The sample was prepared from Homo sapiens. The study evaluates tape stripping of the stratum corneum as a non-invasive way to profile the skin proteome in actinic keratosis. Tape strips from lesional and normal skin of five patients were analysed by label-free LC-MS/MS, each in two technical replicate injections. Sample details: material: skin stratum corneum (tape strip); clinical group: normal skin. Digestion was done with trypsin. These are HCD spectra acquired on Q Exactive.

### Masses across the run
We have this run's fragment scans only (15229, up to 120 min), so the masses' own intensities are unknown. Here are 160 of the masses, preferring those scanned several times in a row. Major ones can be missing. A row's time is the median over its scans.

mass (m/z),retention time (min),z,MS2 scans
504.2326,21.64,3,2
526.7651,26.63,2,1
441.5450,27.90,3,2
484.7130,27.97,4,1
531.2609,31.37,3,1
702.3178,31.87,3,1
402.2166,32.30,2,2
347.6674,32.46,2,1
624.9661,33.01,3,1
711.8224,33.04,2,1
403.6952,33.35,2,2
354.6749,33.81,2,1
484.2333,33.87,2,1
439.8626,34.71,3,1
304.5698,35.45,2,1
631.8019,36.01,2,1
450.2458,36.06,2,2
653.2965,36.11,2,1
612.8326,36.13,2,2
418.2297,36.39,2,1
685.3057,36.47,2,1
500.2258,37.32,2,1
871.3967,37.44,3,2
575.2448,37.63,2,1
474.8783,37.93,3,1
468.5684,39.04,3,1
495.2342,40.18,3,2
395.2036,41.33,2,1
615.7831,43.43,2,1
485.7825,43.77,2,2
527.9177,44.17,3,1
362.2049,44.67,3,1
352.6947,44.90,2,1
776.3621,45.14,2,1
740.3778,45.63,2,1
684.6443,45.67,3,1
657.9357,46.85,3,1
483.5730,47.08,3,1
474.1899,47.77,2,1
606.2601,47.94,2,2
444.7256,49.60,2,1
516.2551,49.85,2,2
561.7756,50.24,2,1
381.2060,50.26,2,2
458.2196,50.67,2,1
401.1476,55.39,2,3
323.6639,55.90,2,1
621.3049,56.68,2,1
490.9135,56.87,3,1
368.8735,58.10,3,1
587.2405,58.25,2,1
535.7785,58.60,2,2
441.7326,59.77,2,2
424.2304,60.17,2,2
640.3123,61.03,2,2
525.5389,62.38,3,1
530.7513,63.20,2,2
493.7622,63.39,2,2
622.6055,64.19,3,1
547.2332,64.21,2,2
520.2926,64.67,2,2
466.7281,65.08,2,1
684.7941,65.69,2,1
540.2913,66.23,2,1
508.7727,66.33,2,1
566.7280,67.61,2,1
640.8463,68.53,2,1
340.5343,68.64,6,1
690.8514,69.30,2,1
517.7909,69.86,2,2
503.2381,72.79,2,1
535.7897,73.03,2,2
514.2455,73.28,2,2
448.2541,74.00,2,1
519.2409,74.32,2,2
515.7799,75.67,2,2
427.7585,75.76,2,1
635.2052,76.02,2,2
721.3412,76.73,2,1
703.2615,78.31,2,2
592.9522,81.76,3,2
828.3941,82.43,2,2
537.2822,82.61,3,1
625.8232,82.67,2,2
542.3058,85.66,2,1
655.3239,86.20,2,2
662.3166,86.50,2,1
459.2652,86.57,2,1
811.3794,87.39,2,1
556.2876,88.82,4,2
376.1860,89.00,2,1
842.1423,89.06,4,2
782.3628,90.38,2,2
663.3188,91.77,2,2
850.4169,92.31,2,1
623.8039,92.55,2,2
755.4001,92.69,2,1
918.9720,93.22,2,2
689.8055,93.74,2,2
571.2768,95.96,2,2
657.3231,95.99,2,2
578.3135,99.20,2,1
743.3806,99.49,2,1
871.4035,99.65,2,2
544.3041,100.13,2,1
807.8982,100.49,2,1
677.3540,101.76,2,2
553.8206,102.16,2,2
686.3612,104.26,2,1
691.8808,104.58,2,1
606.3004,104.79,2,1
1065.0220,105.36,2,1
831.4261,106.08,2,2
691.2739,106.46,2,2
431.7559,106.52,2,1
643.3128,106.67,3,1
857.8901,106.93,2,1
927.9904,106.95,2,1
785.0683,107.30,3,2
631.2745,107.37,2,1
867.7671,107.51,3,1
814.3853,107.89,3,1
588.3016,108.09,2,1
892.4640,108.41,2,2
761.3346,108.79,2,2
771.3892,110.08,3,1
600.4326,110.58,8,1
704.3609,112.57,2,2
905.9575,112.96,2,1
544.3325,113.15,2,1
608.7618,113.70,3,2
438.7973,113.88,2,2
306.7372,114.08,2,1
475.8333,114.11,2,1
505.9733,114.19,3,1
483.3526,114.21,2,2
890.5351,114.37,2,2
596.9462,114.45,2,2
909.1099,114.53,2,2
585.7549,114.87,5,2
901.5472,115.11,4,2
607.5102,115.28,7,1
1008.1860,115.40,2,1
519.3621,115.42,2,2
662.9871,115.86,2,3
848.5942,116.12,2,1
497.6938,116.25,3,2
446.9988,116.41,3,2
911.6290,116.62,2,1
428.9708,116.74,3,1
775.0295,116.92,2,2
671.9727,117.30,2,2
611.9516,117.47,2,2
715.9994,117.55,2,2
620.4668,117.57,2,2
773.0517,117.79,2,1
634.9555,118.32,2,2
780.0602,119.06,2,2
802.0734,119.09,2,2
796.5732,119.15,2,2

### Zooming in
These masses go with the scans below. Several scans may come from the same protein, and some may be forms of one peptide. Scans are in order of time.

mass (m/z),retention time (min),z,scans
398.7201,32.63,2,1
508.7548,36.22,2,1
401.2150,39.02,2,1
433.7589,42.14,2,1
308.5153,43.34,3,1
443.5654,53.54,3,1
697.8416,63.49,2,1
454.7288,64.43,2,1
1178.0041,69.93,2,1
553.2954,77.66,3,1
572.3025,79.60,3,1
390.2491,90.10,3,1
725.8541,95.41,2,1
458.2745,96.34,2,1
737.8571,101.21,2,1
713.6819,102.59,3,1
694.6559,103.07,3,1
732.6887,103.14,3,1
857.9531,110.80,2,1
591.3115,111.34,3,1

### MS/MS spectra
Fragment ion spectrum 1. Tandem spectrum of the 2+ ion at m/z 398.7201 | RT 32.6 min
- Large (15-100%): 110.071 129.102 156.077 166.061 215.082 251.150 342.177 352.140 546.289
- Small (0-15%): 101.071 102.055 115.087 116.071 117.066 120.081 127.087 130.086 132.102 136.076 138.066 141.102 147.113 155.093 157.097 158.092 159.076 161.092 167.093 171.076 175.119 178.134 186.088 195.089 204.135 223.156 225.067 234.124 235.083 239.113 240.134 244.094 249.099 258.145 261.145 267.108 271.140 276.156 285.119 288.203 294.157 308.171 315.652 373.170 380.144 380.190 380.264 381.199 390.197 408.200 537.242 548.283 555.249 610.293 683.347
Candidates, best first:
- IHGVNEK | 99%
Source protein: N-fatty-acyl-amino acid synthase/hydrolase PM20D1 (PM20D1, Q6GTS8)
Ions assigned: 102.055: immonium E; 110.071: immonium H; 129.102: y1-H2O+; 130.086: y1-NH3+; 147.113: y1+; 157.097: int(GV); 167.093: int(HG-CO); 195.089: int(HG); 223.156: a2+; 244.094: int(NE); 251.150: b2+; 258.145: y2-H2O+; 261.145: b5++; 271.140: int(GVN); 276.156: y2+; 294.157: int(HGV); 308.171: b3+; 342.177: y6++; 373.170: y3-NH3+; 390.197: y3+; 408.200: int(HGVN); 546.289: y5+; 683.347: y6+

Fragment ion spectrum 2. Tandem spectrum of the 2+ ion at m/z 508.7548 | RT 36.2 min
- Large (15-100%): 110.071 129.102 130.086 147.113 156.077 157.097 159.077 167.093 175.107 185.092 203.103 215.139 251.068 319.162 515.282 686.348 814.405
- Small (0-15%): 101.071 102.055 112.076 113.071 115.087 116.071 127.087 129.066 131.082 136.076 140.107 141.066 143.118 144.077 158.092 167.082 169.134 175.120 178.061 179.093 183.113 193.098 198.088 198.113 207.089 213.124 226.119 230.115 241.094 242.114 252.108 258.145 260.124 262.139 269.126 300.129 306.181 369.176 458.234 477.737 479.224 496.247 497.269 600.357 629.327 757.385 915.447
Candidates, best first:
- TTGAGNPVGDK | 99%
Source protein: Catalase (CAT, P04040)
Ions assigned: 101.071: int(GA-CO); 129.066: int(GA); 129.102: y1-H2O+; 130.086: y1-NH3+; 131.082: int(TG-CO); 141.066: int(TG-H2O); 147.113: y1+; 157.097: int(VG); 159.077: int(TG); 175.107: a2+; 185.092: b2-H2O+; 203.103: b2+; 230.115: int(TGA); 242.114: b3-H2O+; 258.145: y5++; 260.124: b3+; 262.139: y2+; 269.126: int(GNP); 300.129: int(GAGN); 319.162: y3+; 369.176: int(PVGD); 458.234: y10++; 497.269: y5-H2O+; 515.282: y5+; 629.327: y6+; 686.348: y7+; 757.385: y8+; 814.405: y9+; 915.447: y10+

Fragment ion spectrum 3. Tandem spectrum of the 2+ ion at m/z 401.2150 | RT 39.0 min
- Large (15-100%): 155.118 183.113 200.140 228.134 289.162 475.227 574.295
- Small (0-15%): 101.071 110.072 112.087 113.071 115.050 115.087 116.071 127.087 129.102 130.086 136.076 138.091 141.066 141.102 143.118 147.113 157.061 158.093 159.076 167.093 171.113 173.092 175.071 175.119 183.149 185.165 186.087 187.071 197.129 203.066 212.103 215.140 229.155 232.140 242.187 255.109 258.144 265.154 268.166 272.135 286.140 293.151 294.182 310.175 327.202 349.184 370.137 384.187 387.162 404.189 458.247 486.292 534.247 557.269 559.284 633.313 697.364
Candidates, best first:
- NIVADNR | 95%
Source protein: N-fatty-acyl-amino acid synthase/hydrolase PM20D1 (PM20D1, Q6GTS8)
Ions assigned: 112.087: immonium R-NH3; 143.118: int(VA-CO); 158.093: y1-NH3+; 159.076: int(AD-CO); 171.113: int(VA); 175.119: y1+; 187.071: int(AD); 200.140: a2+; 228.134: b2+; 272.135: y2-NH3+; 286.140: int(VAD); 289.162: y2+; 310.175: b3-NH3+; 327.202: b3+; 387.162: y3-NH3+; 404.189: y3+; 475.227: y4+; 557.269: y5-NH3+; 574.295: y5+

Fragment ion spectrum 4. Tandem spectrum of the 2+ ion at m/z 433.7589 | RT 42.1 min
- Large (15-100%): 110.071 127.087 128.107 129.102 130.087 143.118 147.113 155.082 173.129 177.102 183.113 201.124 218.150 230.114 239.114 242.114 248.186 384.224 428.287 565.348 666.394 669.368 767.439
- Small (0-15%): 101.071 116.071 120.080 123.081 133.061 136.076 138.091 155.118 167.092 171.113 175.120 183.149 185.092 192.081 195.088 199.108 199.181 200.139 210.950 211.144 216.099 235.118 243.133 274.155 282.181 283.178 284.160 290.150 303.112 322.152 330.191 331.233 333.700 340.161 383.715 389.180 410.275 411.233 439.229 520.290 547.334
Candidates, best first:
- VTTHPLAK | 99%
Source protein: Parkinson disease protein 7 (PARK7, Q99497)
Ions assigned: 110.071: immonium H; 129.102: y1-H2O+; 130.087: y1-NH3+; 147.113: y1+; 173.129: a2+; 183.113: b2-H2O+; 183.149: int(PL-CO); 200.139: y2-H2O+; 201.124: b2+; 211.144: int(PL); 218.150: y2+; 235.118: int(HP); 239.114: int(TH); 282.181: int(PLA); 283.178: y5++; 284.160: b3-H2O+; 322.152: int(TTH-H2O); 331.233: y3+; 333.700: y6++; 340.161: int(TTH); 384.224: y7++; 410.275: y4-H2O+; 411.233: a4+; 428.287: y4+; 439.229: b4+; 565.348: y5+; 666.394: y6+; 767.439: y7+

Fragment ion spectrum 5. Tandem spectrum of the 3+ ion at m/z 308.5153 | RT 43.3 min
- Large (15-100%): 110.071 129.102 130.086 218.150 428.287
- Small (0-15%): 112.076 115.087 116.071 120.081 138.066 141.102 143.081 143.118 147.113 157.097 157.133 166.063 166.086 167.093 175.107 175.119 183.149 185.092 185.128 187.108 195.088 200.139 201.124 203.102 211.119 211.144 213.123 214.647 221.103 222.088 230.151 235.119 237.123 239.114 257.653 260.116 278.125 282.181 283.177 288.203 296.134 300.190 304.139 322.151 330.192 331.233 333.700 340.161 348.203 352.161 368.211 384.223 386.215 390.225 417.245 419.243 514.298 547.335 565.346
Against scan 4, the neutral mass is about 57.02 Da heavier. Recurring here: scan 4's y1+, y2+, y3+, y4+, y5+, y5++, y6++ and y7++.
Candidates, best first:
- [+57.0215]-VTTHPLAK | 90%
Source protein: Parkinson disease protein 7 (PARK7, Q99497)
Ions assigned: 110.071: immonium H; 129.102: a1+; 130.086: y1-NH3+; 147.113: y1+; 157.097: b1+; 157.133: int(LA-CO); 175.107: int(TT-CO); 183.149: int(PL-CO); 185.092: int(TT-H2O); 185.128: int(LA); 200.139: y2-H2O+; 201.124: y2-NH3+; 203.102: int(TT); 211.119: int(TH-CO); 211.144: int(PL); 214.647: y4++; 218.150: y2+; 221.103: int(TH-H2O); 230.151: a2+; 235.119: int(HP); 239.114: int(TH); 282.181: int(PLA); 283.177: y5++; 322.151: int(TTH-H2O); 331.233: y3+; 333.700: y6++; 340.161: int(TTH); 348.203: int(HPL); 384.223: y7++; 419.243: int(HPLA); 428.287: y4+; 565.346: y5+

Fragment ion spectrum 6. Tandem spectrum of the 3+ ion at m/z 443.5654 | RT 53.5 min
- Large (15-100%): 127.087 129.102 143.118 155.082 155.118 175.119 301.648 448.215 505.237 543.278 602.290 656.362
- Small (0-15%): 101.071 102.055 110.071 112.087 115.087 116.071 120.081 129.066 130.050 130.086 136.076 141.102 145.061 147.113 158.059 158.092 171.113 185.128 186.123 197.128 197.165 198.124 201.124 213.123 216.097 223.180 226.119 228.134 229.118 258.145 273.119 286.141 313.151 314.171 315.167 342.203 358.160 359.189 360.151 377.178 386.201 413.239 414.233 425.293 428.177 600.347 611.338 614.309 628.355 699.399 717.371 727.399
Candidates, best first:
- [+57.0215]-KEVELAPGASDR | 55%
- KE[+57.0215]VELAPGASDR | 25%
Same sequence; the site is what is uncertain.
Source protein: Protein-glutamine gamma-glutamyltransferase K (TGM1, P22735), if the peptide is right
Ions assigned for the first candidate: 101.071: int(GA-CO); 102.055: immonium E; 112.087: immonium R-NH3; 127.087: int(PG-CO); 129.066: int(GA); 155.082: int(PG); 158.092: y1-NH3+; 175.119: y1+; 185.128: int(LA); 186.123: b1+; 201.124: int(EV-CO); 216.097: y4-NH3++; 226.119: int(APG); 229.118: int(EV); 273.119: y2-NH3+; 301.648: y6++; 313.151: int(PGAS); 314.171: int(ELA); 315.167: b2+; 342.203: int(VEL); 358.160: int(EVE); 360.151: y3-NH3+; 377.178: y3+; 413.239: int(VELA); 414.233: b3+; 428.177: int(PGASD); 448.215: y4+; 505.237: y5+; 543.278: b4+; 602.290: y6+; 656.362: b5+; 699.399: a6+; 727.399: b6+

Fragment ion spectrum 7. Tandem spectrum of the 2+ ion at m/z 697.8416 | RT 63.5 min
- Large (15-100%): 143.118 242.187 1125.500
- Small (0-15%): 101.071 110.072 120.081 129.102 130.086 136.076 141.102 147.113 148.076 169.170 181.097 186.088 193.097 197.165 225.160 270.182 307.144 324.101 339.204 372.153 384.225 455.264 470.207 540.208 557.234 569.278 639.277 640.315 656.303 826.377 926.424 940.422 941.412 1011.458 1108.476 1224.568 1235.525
Candidates, best first:
- [+57.0215]-LVNANGEAVYC[+57.0215]K | 85%
Source protein: Catalase (CAT, P04040)
Ions assigned: 129.102: y1-H2O+; 130.086: y1-NH3+; 136.076: immonium Y; 143.118: a1+; 147.113: y1+; 186.088: int(NA); 242.187: a2+; 270.182: b2+; 307.144: y2+; 324.101: int(YC[+57.0215]); 372.153: int(ANGE); 384.225: b3+; 455.264: b4+; 470.207: y3+; 569.278: y4+; 640.315: y5+; 826.377: y7+; 940.422: y8+; 1011.458: y9+; 1108.476: y10-NH3+; 1125.500: y10+; 1224.568: y11+

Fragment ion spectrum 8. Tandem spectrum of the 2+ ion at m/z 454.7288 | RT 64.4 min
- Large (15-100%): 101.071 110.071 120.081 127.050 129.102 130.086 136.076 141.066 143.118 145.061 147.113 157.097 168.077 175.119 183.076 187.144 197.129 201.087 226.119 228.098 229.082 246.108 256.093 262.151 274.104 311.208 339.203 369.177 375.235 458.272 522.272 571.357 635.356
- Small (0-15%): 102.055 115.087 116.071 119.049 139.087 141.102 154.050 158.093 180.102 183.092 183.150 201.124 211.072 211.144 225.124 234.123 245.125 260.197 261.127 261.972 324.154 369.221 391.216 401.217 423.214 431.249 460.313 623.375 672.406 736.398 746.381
Candidates, best first:
- [+57.0215]-DTLM[+15.9949]ISR | 85%
Source protein: Immunoglobulin gamma-1 heavy chain (P0DOX5) (or a close relative)
Ions assigned: 145.061: a1+; 158.093: y1-NH3+; 175.119: y1+; 245.125: y2-NH3+; 246.108: a2+; 256.093: b2-H2O+; 262.151: y2+; 274.104: b2+; 369.177: b3-H2O+; 375.235: y3+; 458.272: y4-CH4SO+; 522.272: y4+; 571.357: y5-CH4SO+; 635.356: y5+; 672.406: y6-CH4SO+; 736.398: y6+

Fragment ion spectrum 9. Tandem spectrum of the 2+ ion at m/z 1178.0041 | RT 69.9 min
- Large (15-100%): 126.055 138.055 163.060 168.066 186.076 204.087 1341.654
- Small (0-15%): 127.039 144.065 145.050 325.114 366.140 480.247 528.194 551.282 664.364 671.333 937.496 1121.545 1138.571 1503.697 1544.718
Candidates, best first:
- SN[+1216.4229]TTALAEFGK | 90%
Source protein: N-fatty-acyl-amino acid synthase/hydrolase PM20D1 (PM20D1, Q6GTS8)
Ions assigned: 138.055: HexNAc fragment; 144.065: HexNAc fragment; 168.066: HexNAc-2H2O; 186.076: HexNAc-H2O; 204.087: HexNAc; 366.140: HexHexNAc; 480.247: y4+; 528.194: Hex2HexNAc; 551.282: y5+; 664.364: y6+; 671.333: Y1++; 937.496: y9+; 1138.571: Y0+; 1341.654: Y1+; 1544.718: Y2+

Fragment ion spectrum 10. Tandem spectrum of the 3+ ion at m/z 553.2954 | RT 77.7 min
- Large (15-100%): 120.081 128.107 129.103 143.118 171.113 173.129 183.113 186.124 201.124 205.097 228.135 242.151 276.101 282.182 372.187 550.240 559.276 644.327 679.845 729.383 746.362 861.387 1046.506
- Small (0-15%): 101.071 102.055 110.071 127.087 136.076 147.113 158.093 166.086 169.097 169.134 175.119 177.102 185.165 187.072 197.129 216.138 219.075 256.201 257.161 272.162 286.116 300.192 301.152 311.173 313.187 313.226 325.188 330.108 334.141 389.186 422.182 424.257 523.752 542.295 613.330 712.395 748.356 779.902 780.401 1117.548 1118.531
Candidates, best first:
- VTVAGLAGKDPVQC[+57.0215]SR | 99%
Source protein: Parkinson disease protein 7 (PARK7, Q99497)
Ions assigned: 101.071: immonium Q; 143.118: int(VA-CO); 158.093: y1-NH3+; 169.134: int(PV-CO); 171.113: int(VA); 173.129: a2+; 175.119: y1+; 183.113: b2-H2O+; 186.124: int(GK); 197.129: int(PV); 201.124: b2+; 228.135: int(VQ); 242.151: int(AGL); 257.161: int(AGK); 272.162: int(TVA); 282.182: b3-H2O+; 300.192: b3+; 301.152: int(GKD); 313.187: int(AGLA); 325.188: int(PVQ); 372.187: int(AGKD); 422.182: y3+; 523.752: y9++; 550.240: y4+; 559.276: y10++; 644.327: y12++; 679.845: y13++; 729.383: y14++; 746.362: y6+; 779.902: y15++; 780.401: y15++ isotope; 861.387: y7+; 1046.506: y9+; 1117.548: y10+

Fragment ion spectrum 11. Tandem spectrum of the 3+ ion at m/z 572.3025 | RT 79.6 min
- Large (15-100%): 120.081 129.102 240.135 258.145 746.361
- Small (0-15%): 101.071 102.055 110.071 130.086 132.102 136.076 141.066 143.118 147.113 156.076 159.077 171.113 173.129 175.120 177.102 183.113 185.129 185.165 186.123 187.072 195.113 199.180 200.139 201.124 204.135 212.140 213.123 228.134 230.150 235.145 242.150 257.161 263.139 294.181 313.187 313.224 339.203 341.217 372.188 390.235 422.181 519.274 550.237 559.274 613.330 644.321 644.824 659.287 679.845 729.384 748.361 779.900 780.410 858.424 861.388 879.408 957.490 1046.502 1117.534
Relative to scan 10, this peptide measures about 57.02 Da heavier. Recurring here: scan 10's y7+, y9+, y10+, y10++, y12++, y13++, y14++ and y15++. Moved by the same mass: scan 10's b2+ to 258.145.
Candidates, best first:
- [+57.0215]-VTVAGLAGKDPVQC[+57.0215]SR | 85%
Source protein: Parkinson disease protein 7 (PARK7, Q99497)
Ions assigned: 101.071: immonium Q; 129.102: a1+; 143.118: int(VA-CO); 171.113: int(VA); 173.129: int(TV-CO); 175.120: y1+; 183.113: int(TV-H2O); 185.129: int(LA); 186.123: int(GK); 200.139: int(VQ-CO); 201.124: int(TV); 228.134: int(VQ); 230.150: a2+; 240.135: b2-H2O+; 242.150: int(AGL); 257.161: int(AGK); 258.145: b2+; 313.187: int(AGLA); 339.203: b3-H2O+; 341.217: int(VAGL); 372.188: int(AGKD); 422.181: y3+; 550.237: y4+; 559.274: y10++; 644.321: y12++; 644.824: y12++ isotope; 679.845: y13++; 729.384: y14++; 746.361: y6+; 779.900: y15++; 861.388: y7+; 1046.502: y9+; 1117.534: y10+

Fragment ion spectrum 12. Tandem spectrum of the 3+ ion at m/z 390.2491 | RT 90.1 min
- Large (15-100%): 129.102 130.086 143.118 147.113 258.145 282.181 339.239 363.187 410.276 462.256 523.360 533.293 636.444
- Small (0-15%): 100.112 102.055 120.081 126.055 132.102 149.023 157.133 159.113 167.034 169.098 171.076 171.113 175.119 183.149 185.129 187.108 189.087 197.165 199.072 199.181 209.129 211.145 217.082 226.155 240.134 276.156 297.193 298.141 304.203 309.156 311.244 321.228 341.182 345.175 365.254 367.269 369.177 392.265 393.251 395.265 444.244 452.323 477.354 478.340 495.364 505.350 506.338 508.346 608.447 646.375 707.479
Candidates, best first:
- KPIALIAVSEK | 99%
Source protein: N-fatty-acyl-amino acid synthase/hydrolase PM20D1 (PM20D1, Q6GTS8)
Ions assigned: 102.055: immonium E; 129.102: y1-H2O+; 130.086: y1-NH3+; 143.118: int(AV-CO); 147.113: y1+; 157.133: int(IA-CO); 159.113: int(VS-CO); 169.098: int(VS-H2O); 171.113: int(AV); 183.149: int(PI-CO); 185.129: int(IA); 187.108: int(VS); 189.087: int(SE-CO); 199.072: int(SE-H2O); 209.129: b2-NH3+; 211.145: int(PI); 217.082: int(SE); 226.155: b2+; 258.145: y2-H2O+; 276.156: y2+; 282.181: int(PIA); 311.244: a3+; 321.228: b3-H2O+; 339.239: b3+; 345.175: y3-H2O+; 363.187: y3+; 392.265: b4-H2O+; 393.251: b4-NH3+; 395.265: b8-NH3++; 410.276: b4+; 444.244: y4-H2O+; 462.256: y4+; 495.364: a5+; 505.350: b5-H2O+; 506.338: b5-NH3+; 508.346: int(PIALI); 523.360: b5+; 533.293: y5+; 608.447: a6+; 636.444: b6+; 646.375: y6+; 707.479: b7+

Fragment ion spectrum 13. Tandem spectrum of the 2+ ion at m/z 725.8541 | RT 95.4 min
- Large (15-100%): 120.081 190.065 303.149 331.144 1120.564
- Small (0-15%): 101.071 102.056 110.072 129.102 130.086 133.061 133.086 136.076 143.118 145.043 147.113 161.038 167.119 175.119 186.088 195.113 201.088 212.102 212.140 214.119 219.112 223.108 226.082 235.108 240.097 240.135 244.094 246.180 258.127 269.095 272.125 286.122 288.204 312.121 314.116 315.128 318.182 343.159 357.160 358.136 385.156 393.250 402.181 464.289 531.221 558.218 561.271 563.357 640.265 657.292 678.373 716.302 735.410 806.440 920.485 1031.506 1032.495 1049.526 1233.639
Candidates, best first:
- [+57.0215]-C[+57.0215]LAENAGDVAFVK | 65%
Source protein: Lactotransferrin (LTF, P02788), if the peptide is right
Ions assigned: 102.056: immonium E; 120.081: immonium F; 129.102: y1-H2O+; 130.086: y1-NH3+; 147.113: y1+; 186.088: int(NA); 190.065: a1+; 201.088: int(AE); 219.112: int(AF); 226.082: int(EN-H2O); 244.094: int(EN); 246.180: y2+; 272.125: int(GDV); 303.149: a2+; 315.128: int(AEN); 318.182: int(VAF); 331.144: b2+; 343.159: int(AGDV); 358.136: int(NAGD); 393.250: y3+; 402.181: b3+; 464.289: y4+; 531.221: b4+; 563.357: y5+; 716.302: b6+; 735.410: y7+; 806.440: y8+; 920.485: y9+; 1031.506: y10-H2O+; 1032.495: y10-NH3+; 1049.526: y10+; 1120.564: y11+; 1233.639: y12+

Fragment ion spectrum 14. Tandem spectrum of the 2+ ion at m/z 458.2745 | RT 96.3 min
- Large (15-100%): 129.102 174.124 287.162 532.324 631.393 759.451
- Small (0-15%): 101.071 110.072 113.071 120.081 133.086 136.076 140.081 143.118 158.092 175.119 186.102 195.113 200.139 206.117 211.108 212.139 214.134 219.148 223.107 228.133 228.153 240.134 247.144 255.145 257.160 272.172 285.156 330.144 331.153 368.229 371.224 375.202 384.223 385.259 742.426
Candidates, best first:
- [+57.0215]-VQVFLPR | 90%
Source protein: Serpin B8 (SERPINB8, P50452)
Ions assigned: 101.071: immonium Q; 120.081: immonium F; 129.102: a1+; 158.092: y1-NH3+; 175.119: y1+; 200.139: int(QV-CO); 219.148: int(VF-CO); 228.133: int(QV); 247.144: int(VF); 255.145: y2-NH3+; 257.160: a2+; 272.172: y2+; 285.156: b2+; 368.229: y3-NH3+; 375.202: int(QVF); 384.223: b3+; 385.259: y3+; 532.324: y4+; 631.393: y5+; 742.426: y6-NH3+; 759.451: y6+

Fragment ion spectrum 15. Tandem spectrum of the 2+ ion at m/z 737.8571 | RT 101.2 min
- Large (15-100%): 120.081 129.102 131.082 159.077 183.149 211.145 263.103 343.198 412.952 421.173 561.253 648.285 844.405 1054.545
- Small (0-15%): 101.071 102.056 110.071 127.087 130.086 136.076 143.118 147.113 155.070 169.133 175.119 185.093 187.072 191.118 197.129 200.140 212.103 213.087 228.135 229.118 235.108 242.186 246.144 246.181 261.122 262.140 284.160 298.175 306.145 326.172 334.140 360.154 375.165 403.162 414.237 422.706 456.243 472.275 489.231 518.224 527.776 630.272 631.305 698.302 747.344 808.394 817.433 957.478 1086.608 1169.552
Candidates, best first:
- SAFDPLPVSPSDDK | 99%
Source protein: N-fatty-acyl-amino acid synthase/hydrolase PM20D1 (PM20D1, Q6GTS8)
Ions assigned: 120.081: immonium F; 129.102: y1-H2O+; 130.086: y1-NH3+; 131.082: a2+; 147.113: y1+; 159.077: b2+; 169.133: int(PV-CO); 183.149: int(PL-CO); 185.093: int(SP); 197.129: int(PV); 211.145: int(PL); 213.087: int(DP); 235.108: int(FD-CO); 262.140: y2+; 263.103: int(FD); 284.160: int(PVS); 306.145: b3+; 326.172: int(DPL); 334.140: int(AFD); 360.154: int(FDP); 403.162: b4-H2O+; 421.173: b4+; 422.706: y8++; 518.224: b5+; 527.776: y10++; 561.253: y5+; 630.272: y6-H2O+; 631.305: b6+; 648.285: y6+; 747.344: y7+; 844.405: y8+; 957.478: y9+; 1054.545: y10+; 1169.552: y11+

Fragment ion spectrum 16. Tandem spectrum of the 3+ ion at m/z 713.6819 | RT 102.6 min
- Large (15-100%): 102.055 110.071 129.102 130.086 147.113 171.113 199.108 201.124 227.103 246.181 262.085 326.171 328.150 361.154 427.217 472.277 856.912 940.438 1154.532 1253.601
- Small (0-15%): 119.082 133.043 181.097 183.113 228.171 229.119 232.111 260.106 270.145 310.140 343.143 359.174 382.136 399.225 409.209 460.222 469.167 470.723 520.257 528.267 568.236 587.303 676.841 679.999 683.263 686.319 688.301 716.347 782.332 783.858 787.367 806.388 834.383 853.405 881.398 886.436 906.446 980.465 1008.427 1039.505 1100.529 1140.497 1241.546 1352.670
Candidates, best first:
- TPEVTC[+57.0215]VVVDVSHEDPEVK | 99%
Source protein: Immunoglobulin gamma-1 heavy chain (P0DOX5) (or a close relative)
Ions assigned: 102.055: immonium E; 110.071: immonium H; 129.102: y1-H2O+; 130.086: y1-NH3+; 133.043: immonium C(cam); 147.113: y1+; 171.113: a2+; 181.097: b2-H2O+; 183.113: int(VT-H2O); 199.108: b2+; 201.124: int(VT); 227.103: int(PE); 228.171: y2-H2O+; 229.119: int(EV); 232.111: int(C[+57.0215]V-CO); 246.181: y2+; 260.106: int(C[+57.0215]V); 262.085: int(TC[+57.0215]); 310.140: b3-H2O+; 326.171: int(PEV); 328.150: b3+; 343.143: int(VTC[+57.0215]-H2O); 359.174: int(C[+57.0215]VV); 361.154: int(VTC[+57.0215]); 382.136: int(HED); 399.225: a4+; 409.209: b4-H2O+; 427.217: b4+; 460.222: int(VTC[+57.0215]V); 469.167: int(SHED); 470.723: y8++; 472.277: y4+; 520.257: y9++; 528.267: b5+; 587.303: y5+; 676.841: y12++; 679.999: y18+++; 686.319: int(PEVTC[+57.0215]V); 688.301: b6+; 716.347: y6+; 787.367: b7+; 806.388: y14++; 834.383: b15++; 853.405: y7+; 856.912: y15++; 886.436: b8+; 906.446: y16++; 940.438: y8+; 1039.505: y9+; 1100.529: b10+; 1154.532: y10+; 1253.601: y11+; 1352.670: y12+

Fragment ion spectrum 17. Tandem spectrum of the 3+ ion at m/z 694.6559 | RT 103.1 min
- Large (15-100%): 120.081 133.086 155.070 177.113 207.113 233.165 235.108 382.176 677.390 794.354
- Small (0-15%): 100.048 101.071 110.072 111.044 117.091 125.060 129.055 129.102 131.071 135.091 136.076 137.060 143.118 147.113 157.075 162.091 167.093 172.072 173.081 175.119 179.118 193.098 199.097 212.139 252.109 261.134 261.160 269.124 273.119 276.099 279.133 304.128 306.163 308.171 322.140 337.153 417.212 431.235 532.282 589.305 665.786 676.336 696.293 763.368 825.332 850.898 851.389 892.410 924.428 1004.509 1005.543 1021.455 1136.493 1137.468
Candidates, best first:
- SFFISLGH[+57.0215]DEESSGTGAQR | 70%
Source protein: N-fatty-acyl-amino acid synthase/hydrolase PM20D1 (PM20D1, Q6GTS8), if the peptide is right
Ions assigned: 101.071: immonium Q; 110.072: immonium H; 120.081: immonium F; 175.119: y1+; 207.113: a2+; 233.165: int(FI-CO); 235.108: b2+; 252.109: int(GH[+57.0215]); 261.160: int(FI); 382.176: b3+; 431.235: y4+; 532.282: y5+; 589.305: y6+; 665.786: y12++; 676.336: y7+; 763.368: y8+; 794.354: y15++; 850.898: y16++; 892.410: y9+; 924.428: y17++; 1021.455: y10+; 1136.493: y11+

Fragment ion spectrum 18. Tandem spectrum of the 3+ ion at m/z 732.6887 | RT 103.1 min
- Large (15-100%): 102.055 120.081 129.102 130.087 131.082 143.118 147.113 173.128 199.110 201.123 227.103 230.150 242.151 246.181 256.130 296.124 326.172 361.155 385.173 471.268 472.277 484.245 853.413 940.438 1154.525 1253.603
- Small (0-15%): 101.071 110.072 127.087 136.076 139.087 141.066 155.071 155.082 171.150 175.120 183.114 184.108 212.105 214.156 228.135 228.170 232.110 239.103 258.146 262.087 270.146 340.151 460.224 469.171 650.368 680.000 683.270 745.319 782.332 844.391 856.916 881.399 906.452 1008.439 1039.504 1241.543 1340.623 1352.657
Compared with scan 16, this peptide measures about 57.02 Da heavier. The peaks in common include scan 16's y8+, y9+, y10+, y11+, y12+, y15++, y16++ and y18+++. Shifted by that mass: that scan's b2+ to 256.130, b3+ to 385.173, b4+ to 484.245, b6+ to 745.319, b7+ to 844.391.
Candidates, best first:
- [+57.0215]-TPEVTC[+57.0215]VVVDVSHEDPEVK | 75%
Source protein: Immunoglobulin gamma-1 heavy chain (P0DOX5) (or a close relative), if the peptide is right
Ions assigned: 102.055: immonium E; 110.072: immonium H; 129.102: y1-H2O+; 130.087: y1-NH3+; 131.082: a1+; 147.113: y1+; 173.128: int(VT-CO); 183.114: int(VT-H2O); 199.110: int(PE-CO); 201.123: int(VT); 227.103: int(PE); 228.135: a2+; 228.170: y2-H2O+; 246.181: y2+; 256.130: b2+; 262.087: int(TC[+57.0215]); 326.172: int(PEV); 361.155: int(VTC[+57.0215]); 385.173: b3+; 460.224: int(VTC[+57.0215]V); 469.171: int(SHED); 472.277: y4+; 484.245: b4+; 680.000: y18+++; 745.319: b6+; 844.391: b7+; 853.413: y7+; 856.916: y15++; 906.452: y16++; 940.438: y8+; 1039.504: y9+; 1154.525: y10+; 1253.603: y11+; 1352.657: y12+

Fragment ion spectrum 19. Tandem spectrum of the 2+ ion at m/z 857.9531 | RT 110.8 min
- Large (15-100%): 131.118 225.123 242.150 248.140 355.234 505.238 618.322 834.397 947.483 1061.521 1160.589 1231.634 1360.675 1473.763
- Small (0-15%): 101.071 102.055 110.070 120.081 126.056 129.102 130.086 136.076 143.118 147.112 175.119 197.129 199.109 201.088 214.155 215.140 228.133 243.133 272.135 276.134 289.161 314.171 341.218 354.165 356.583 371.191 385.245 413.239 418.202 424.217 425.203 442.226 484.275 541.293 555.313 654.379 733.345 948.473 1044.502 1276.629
Candidates, best first:
- LQLEAVNITDLSENR | 99%
Source protein: Interleukin-1 receptor antagonist protein (IL1RN, P18510)
Ions assigned: 101.071: immonium Q; 102.055: immonium E; 175.119: y1+; 197.129: int(IT-H2O); 201.088: int(EA); 214.155: a2+; 215.140: int(IT); 225.123: b2-NH3+; 228.133: int(NI); 242.150: b2+; 243.133: int(LE); 272.135: y2-NH3+; 289.161: y2+; 314.171: int(LEA); 355.234: b3+; 371.191: int(QLE); 413.239: int(LEAV); 418.202: y3+; 484.275: b4+; 505.238: y4+; 555.313: b5+; 618.322: y5+; 654.379: b6+; 733.345: y6+; 834.397: y7+; 947.483: y8+; 1044.502: y9-NH3+; 1061.521: y9+; 1160.589: y10+; 1231.634: y11+; 1360.675: y12+; 1473.763: y13+

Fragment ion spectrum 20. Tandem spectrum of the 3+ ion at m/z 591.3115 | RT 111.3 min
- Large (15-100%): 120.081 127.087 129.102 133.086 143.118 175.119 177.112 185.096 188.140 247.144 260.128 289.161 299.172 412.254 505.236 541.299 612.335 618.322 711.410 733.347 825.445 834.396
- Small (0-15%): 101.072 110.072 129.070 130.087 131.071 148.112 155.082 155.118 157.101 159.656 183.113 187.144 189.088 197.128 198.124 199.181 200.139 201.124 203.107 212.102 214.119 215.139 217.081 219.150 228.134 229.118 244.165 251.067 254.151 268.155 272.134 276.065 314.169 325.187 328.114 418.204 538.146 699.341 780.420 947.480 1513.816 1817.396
Against scan 19, the neutral mass is about 57.02 Da heavier. The peaks in common include that scan's y1+, y2+, y3+, y4+, y5+, y6+, y7+ and y8+. Moved by the same mass: scan 19's b2+ to 299.172, b3+ to 412.254, b4+ to 541.299, b5+ to 612.335, b6+ to 711.410.
Candidates, best first:
- [+57.0215]-LQLEAVNITDLSENR | 75%
Source protein: Interleukin-1 receptor antagonist protein (IL1RN, P18510), if the peptide is right
Ions assigned: 101.072: immonium Q; 143.118: a1+; 175.119: y1+; 183.113: int(LS-H2O); 187.144: int(IT-CO); 189.088: int(TD-CO); 197.128: int(IT-H2O); 200.139: int(NI-CO); 201.124: int(LS); 214.119: int(VN); 215.139: int(IT); 217.081: int(TD); 228.134: int(NI); 229.118: int(DL); 272.134: y2-NH3+; 289.161: y2+; 299.172: b2+; 314.169: int(LEA); 412.254: b3+; 418.204: y3+; 505.236: y4+; 541.299: b4+; 612.335: b5+; 618.322: y5+; 711.410: b6+; 733.347: y6+; 825.445: b7+; 834.396: y7+; 947.480: y8+

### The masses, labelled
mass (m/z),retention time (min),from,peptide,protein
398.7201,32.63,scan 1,IHGVNEK,PM20D1
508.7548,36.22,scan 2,TTGAGNPVGDK,CAT
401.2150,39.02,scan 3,NIVADNR,PM20D1
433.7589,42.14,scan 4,VTTHPLAK,PARK7
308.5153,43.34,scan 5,[+57.0215]-VTTHPLAK,PARK7
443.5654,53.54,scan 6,[+57.0215]-KEVELAPGASDR (uncertain),"TGM1, if the peptide is right"
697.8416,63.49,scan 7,[+57.0215]-LVNANGEAVYC[+57.0215]K,CAT
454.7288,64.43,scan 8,[+57.0215]-DTLM[+15.9949]ISR,Immunoglobulin gamma-1 heavy chain (P0DOX5) (or a close relative)
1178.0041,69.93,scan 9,SN[+1216.4229]TTALAEFGK,PM20D1
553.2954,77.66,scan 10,VTVAGLAGKDPVQC[+57.0215]SR,PARK7
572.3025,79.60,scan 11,[+57.0215]-VTVAGLAGKDPVQC[+57.0215]SR,PARK7
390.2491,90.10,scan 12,KPIALIAVSEK,PM20D1
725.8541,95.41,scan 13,[+57.0215]-C[+57.0215]LAENAGDVAFVK (uncertain),"LTF, if the peptide is right"
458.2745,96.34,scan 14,[+57.0215]-VQVFLPR,SERPINB8
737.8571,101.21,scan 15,SAFDPLPVSPSDDK,PM20D1
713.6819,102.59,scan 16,TPEVTC[+57.0215]VVVDVSHEDPEVK,Immunoglobulin gamma-1 heavy chain (P0DOX5) (or a close relative)
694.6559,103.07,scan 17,SFFISLGH[+57.0215]DEESSGTGAQR (uncertain),"PM20D1, if the peptide is right"
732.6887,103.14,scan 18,[+57.0215]-TPEVTC[+57.0215]VVVDVSHEDPEVK (uncertain),"Immunoglobulin gamma-1 heavy chain (P0DOX5) (or a close relative), if the peptide is right"
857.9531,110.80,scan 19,LQLEAVNITDLSENR,IL1RN
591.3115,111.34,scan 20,[+57.0215]-LQLEAVNITDLSENR (uncertain),"IL1RN, if the peptide is right"

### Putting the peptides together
- Scans 1, 3, 9, 12 and 15: 5 peptides of N-fatty-acyl-amino acid synthase/hydrolase PM20D1 (PM20D1, Q6GTS8). These scans cover residues 71-81, 232-242, 379-385, 392-405 and 463-469 of its 502 residues. Scan 17 may belong here too.
- Scans 2 and 7: 2 peptides of Catalase (CAT, P04040). These scans cover residues 28-38 and 222-233 of its 527 residues.
- Scans 4, 5, 10 and 11: 2 peptides of Parkinson disease protein 7 (PARK7, Q99497). These scans cover residues 33-48 and 123-130 of its 189 residues.
- Scans 8 and 16: 2 peptides of Immunoglobulin gamma-1 heavy chain (P0DOX5). These scans cover residues 251-276 of its 449 residues. Each could also come from a close relative. Scan 18 may belong here too.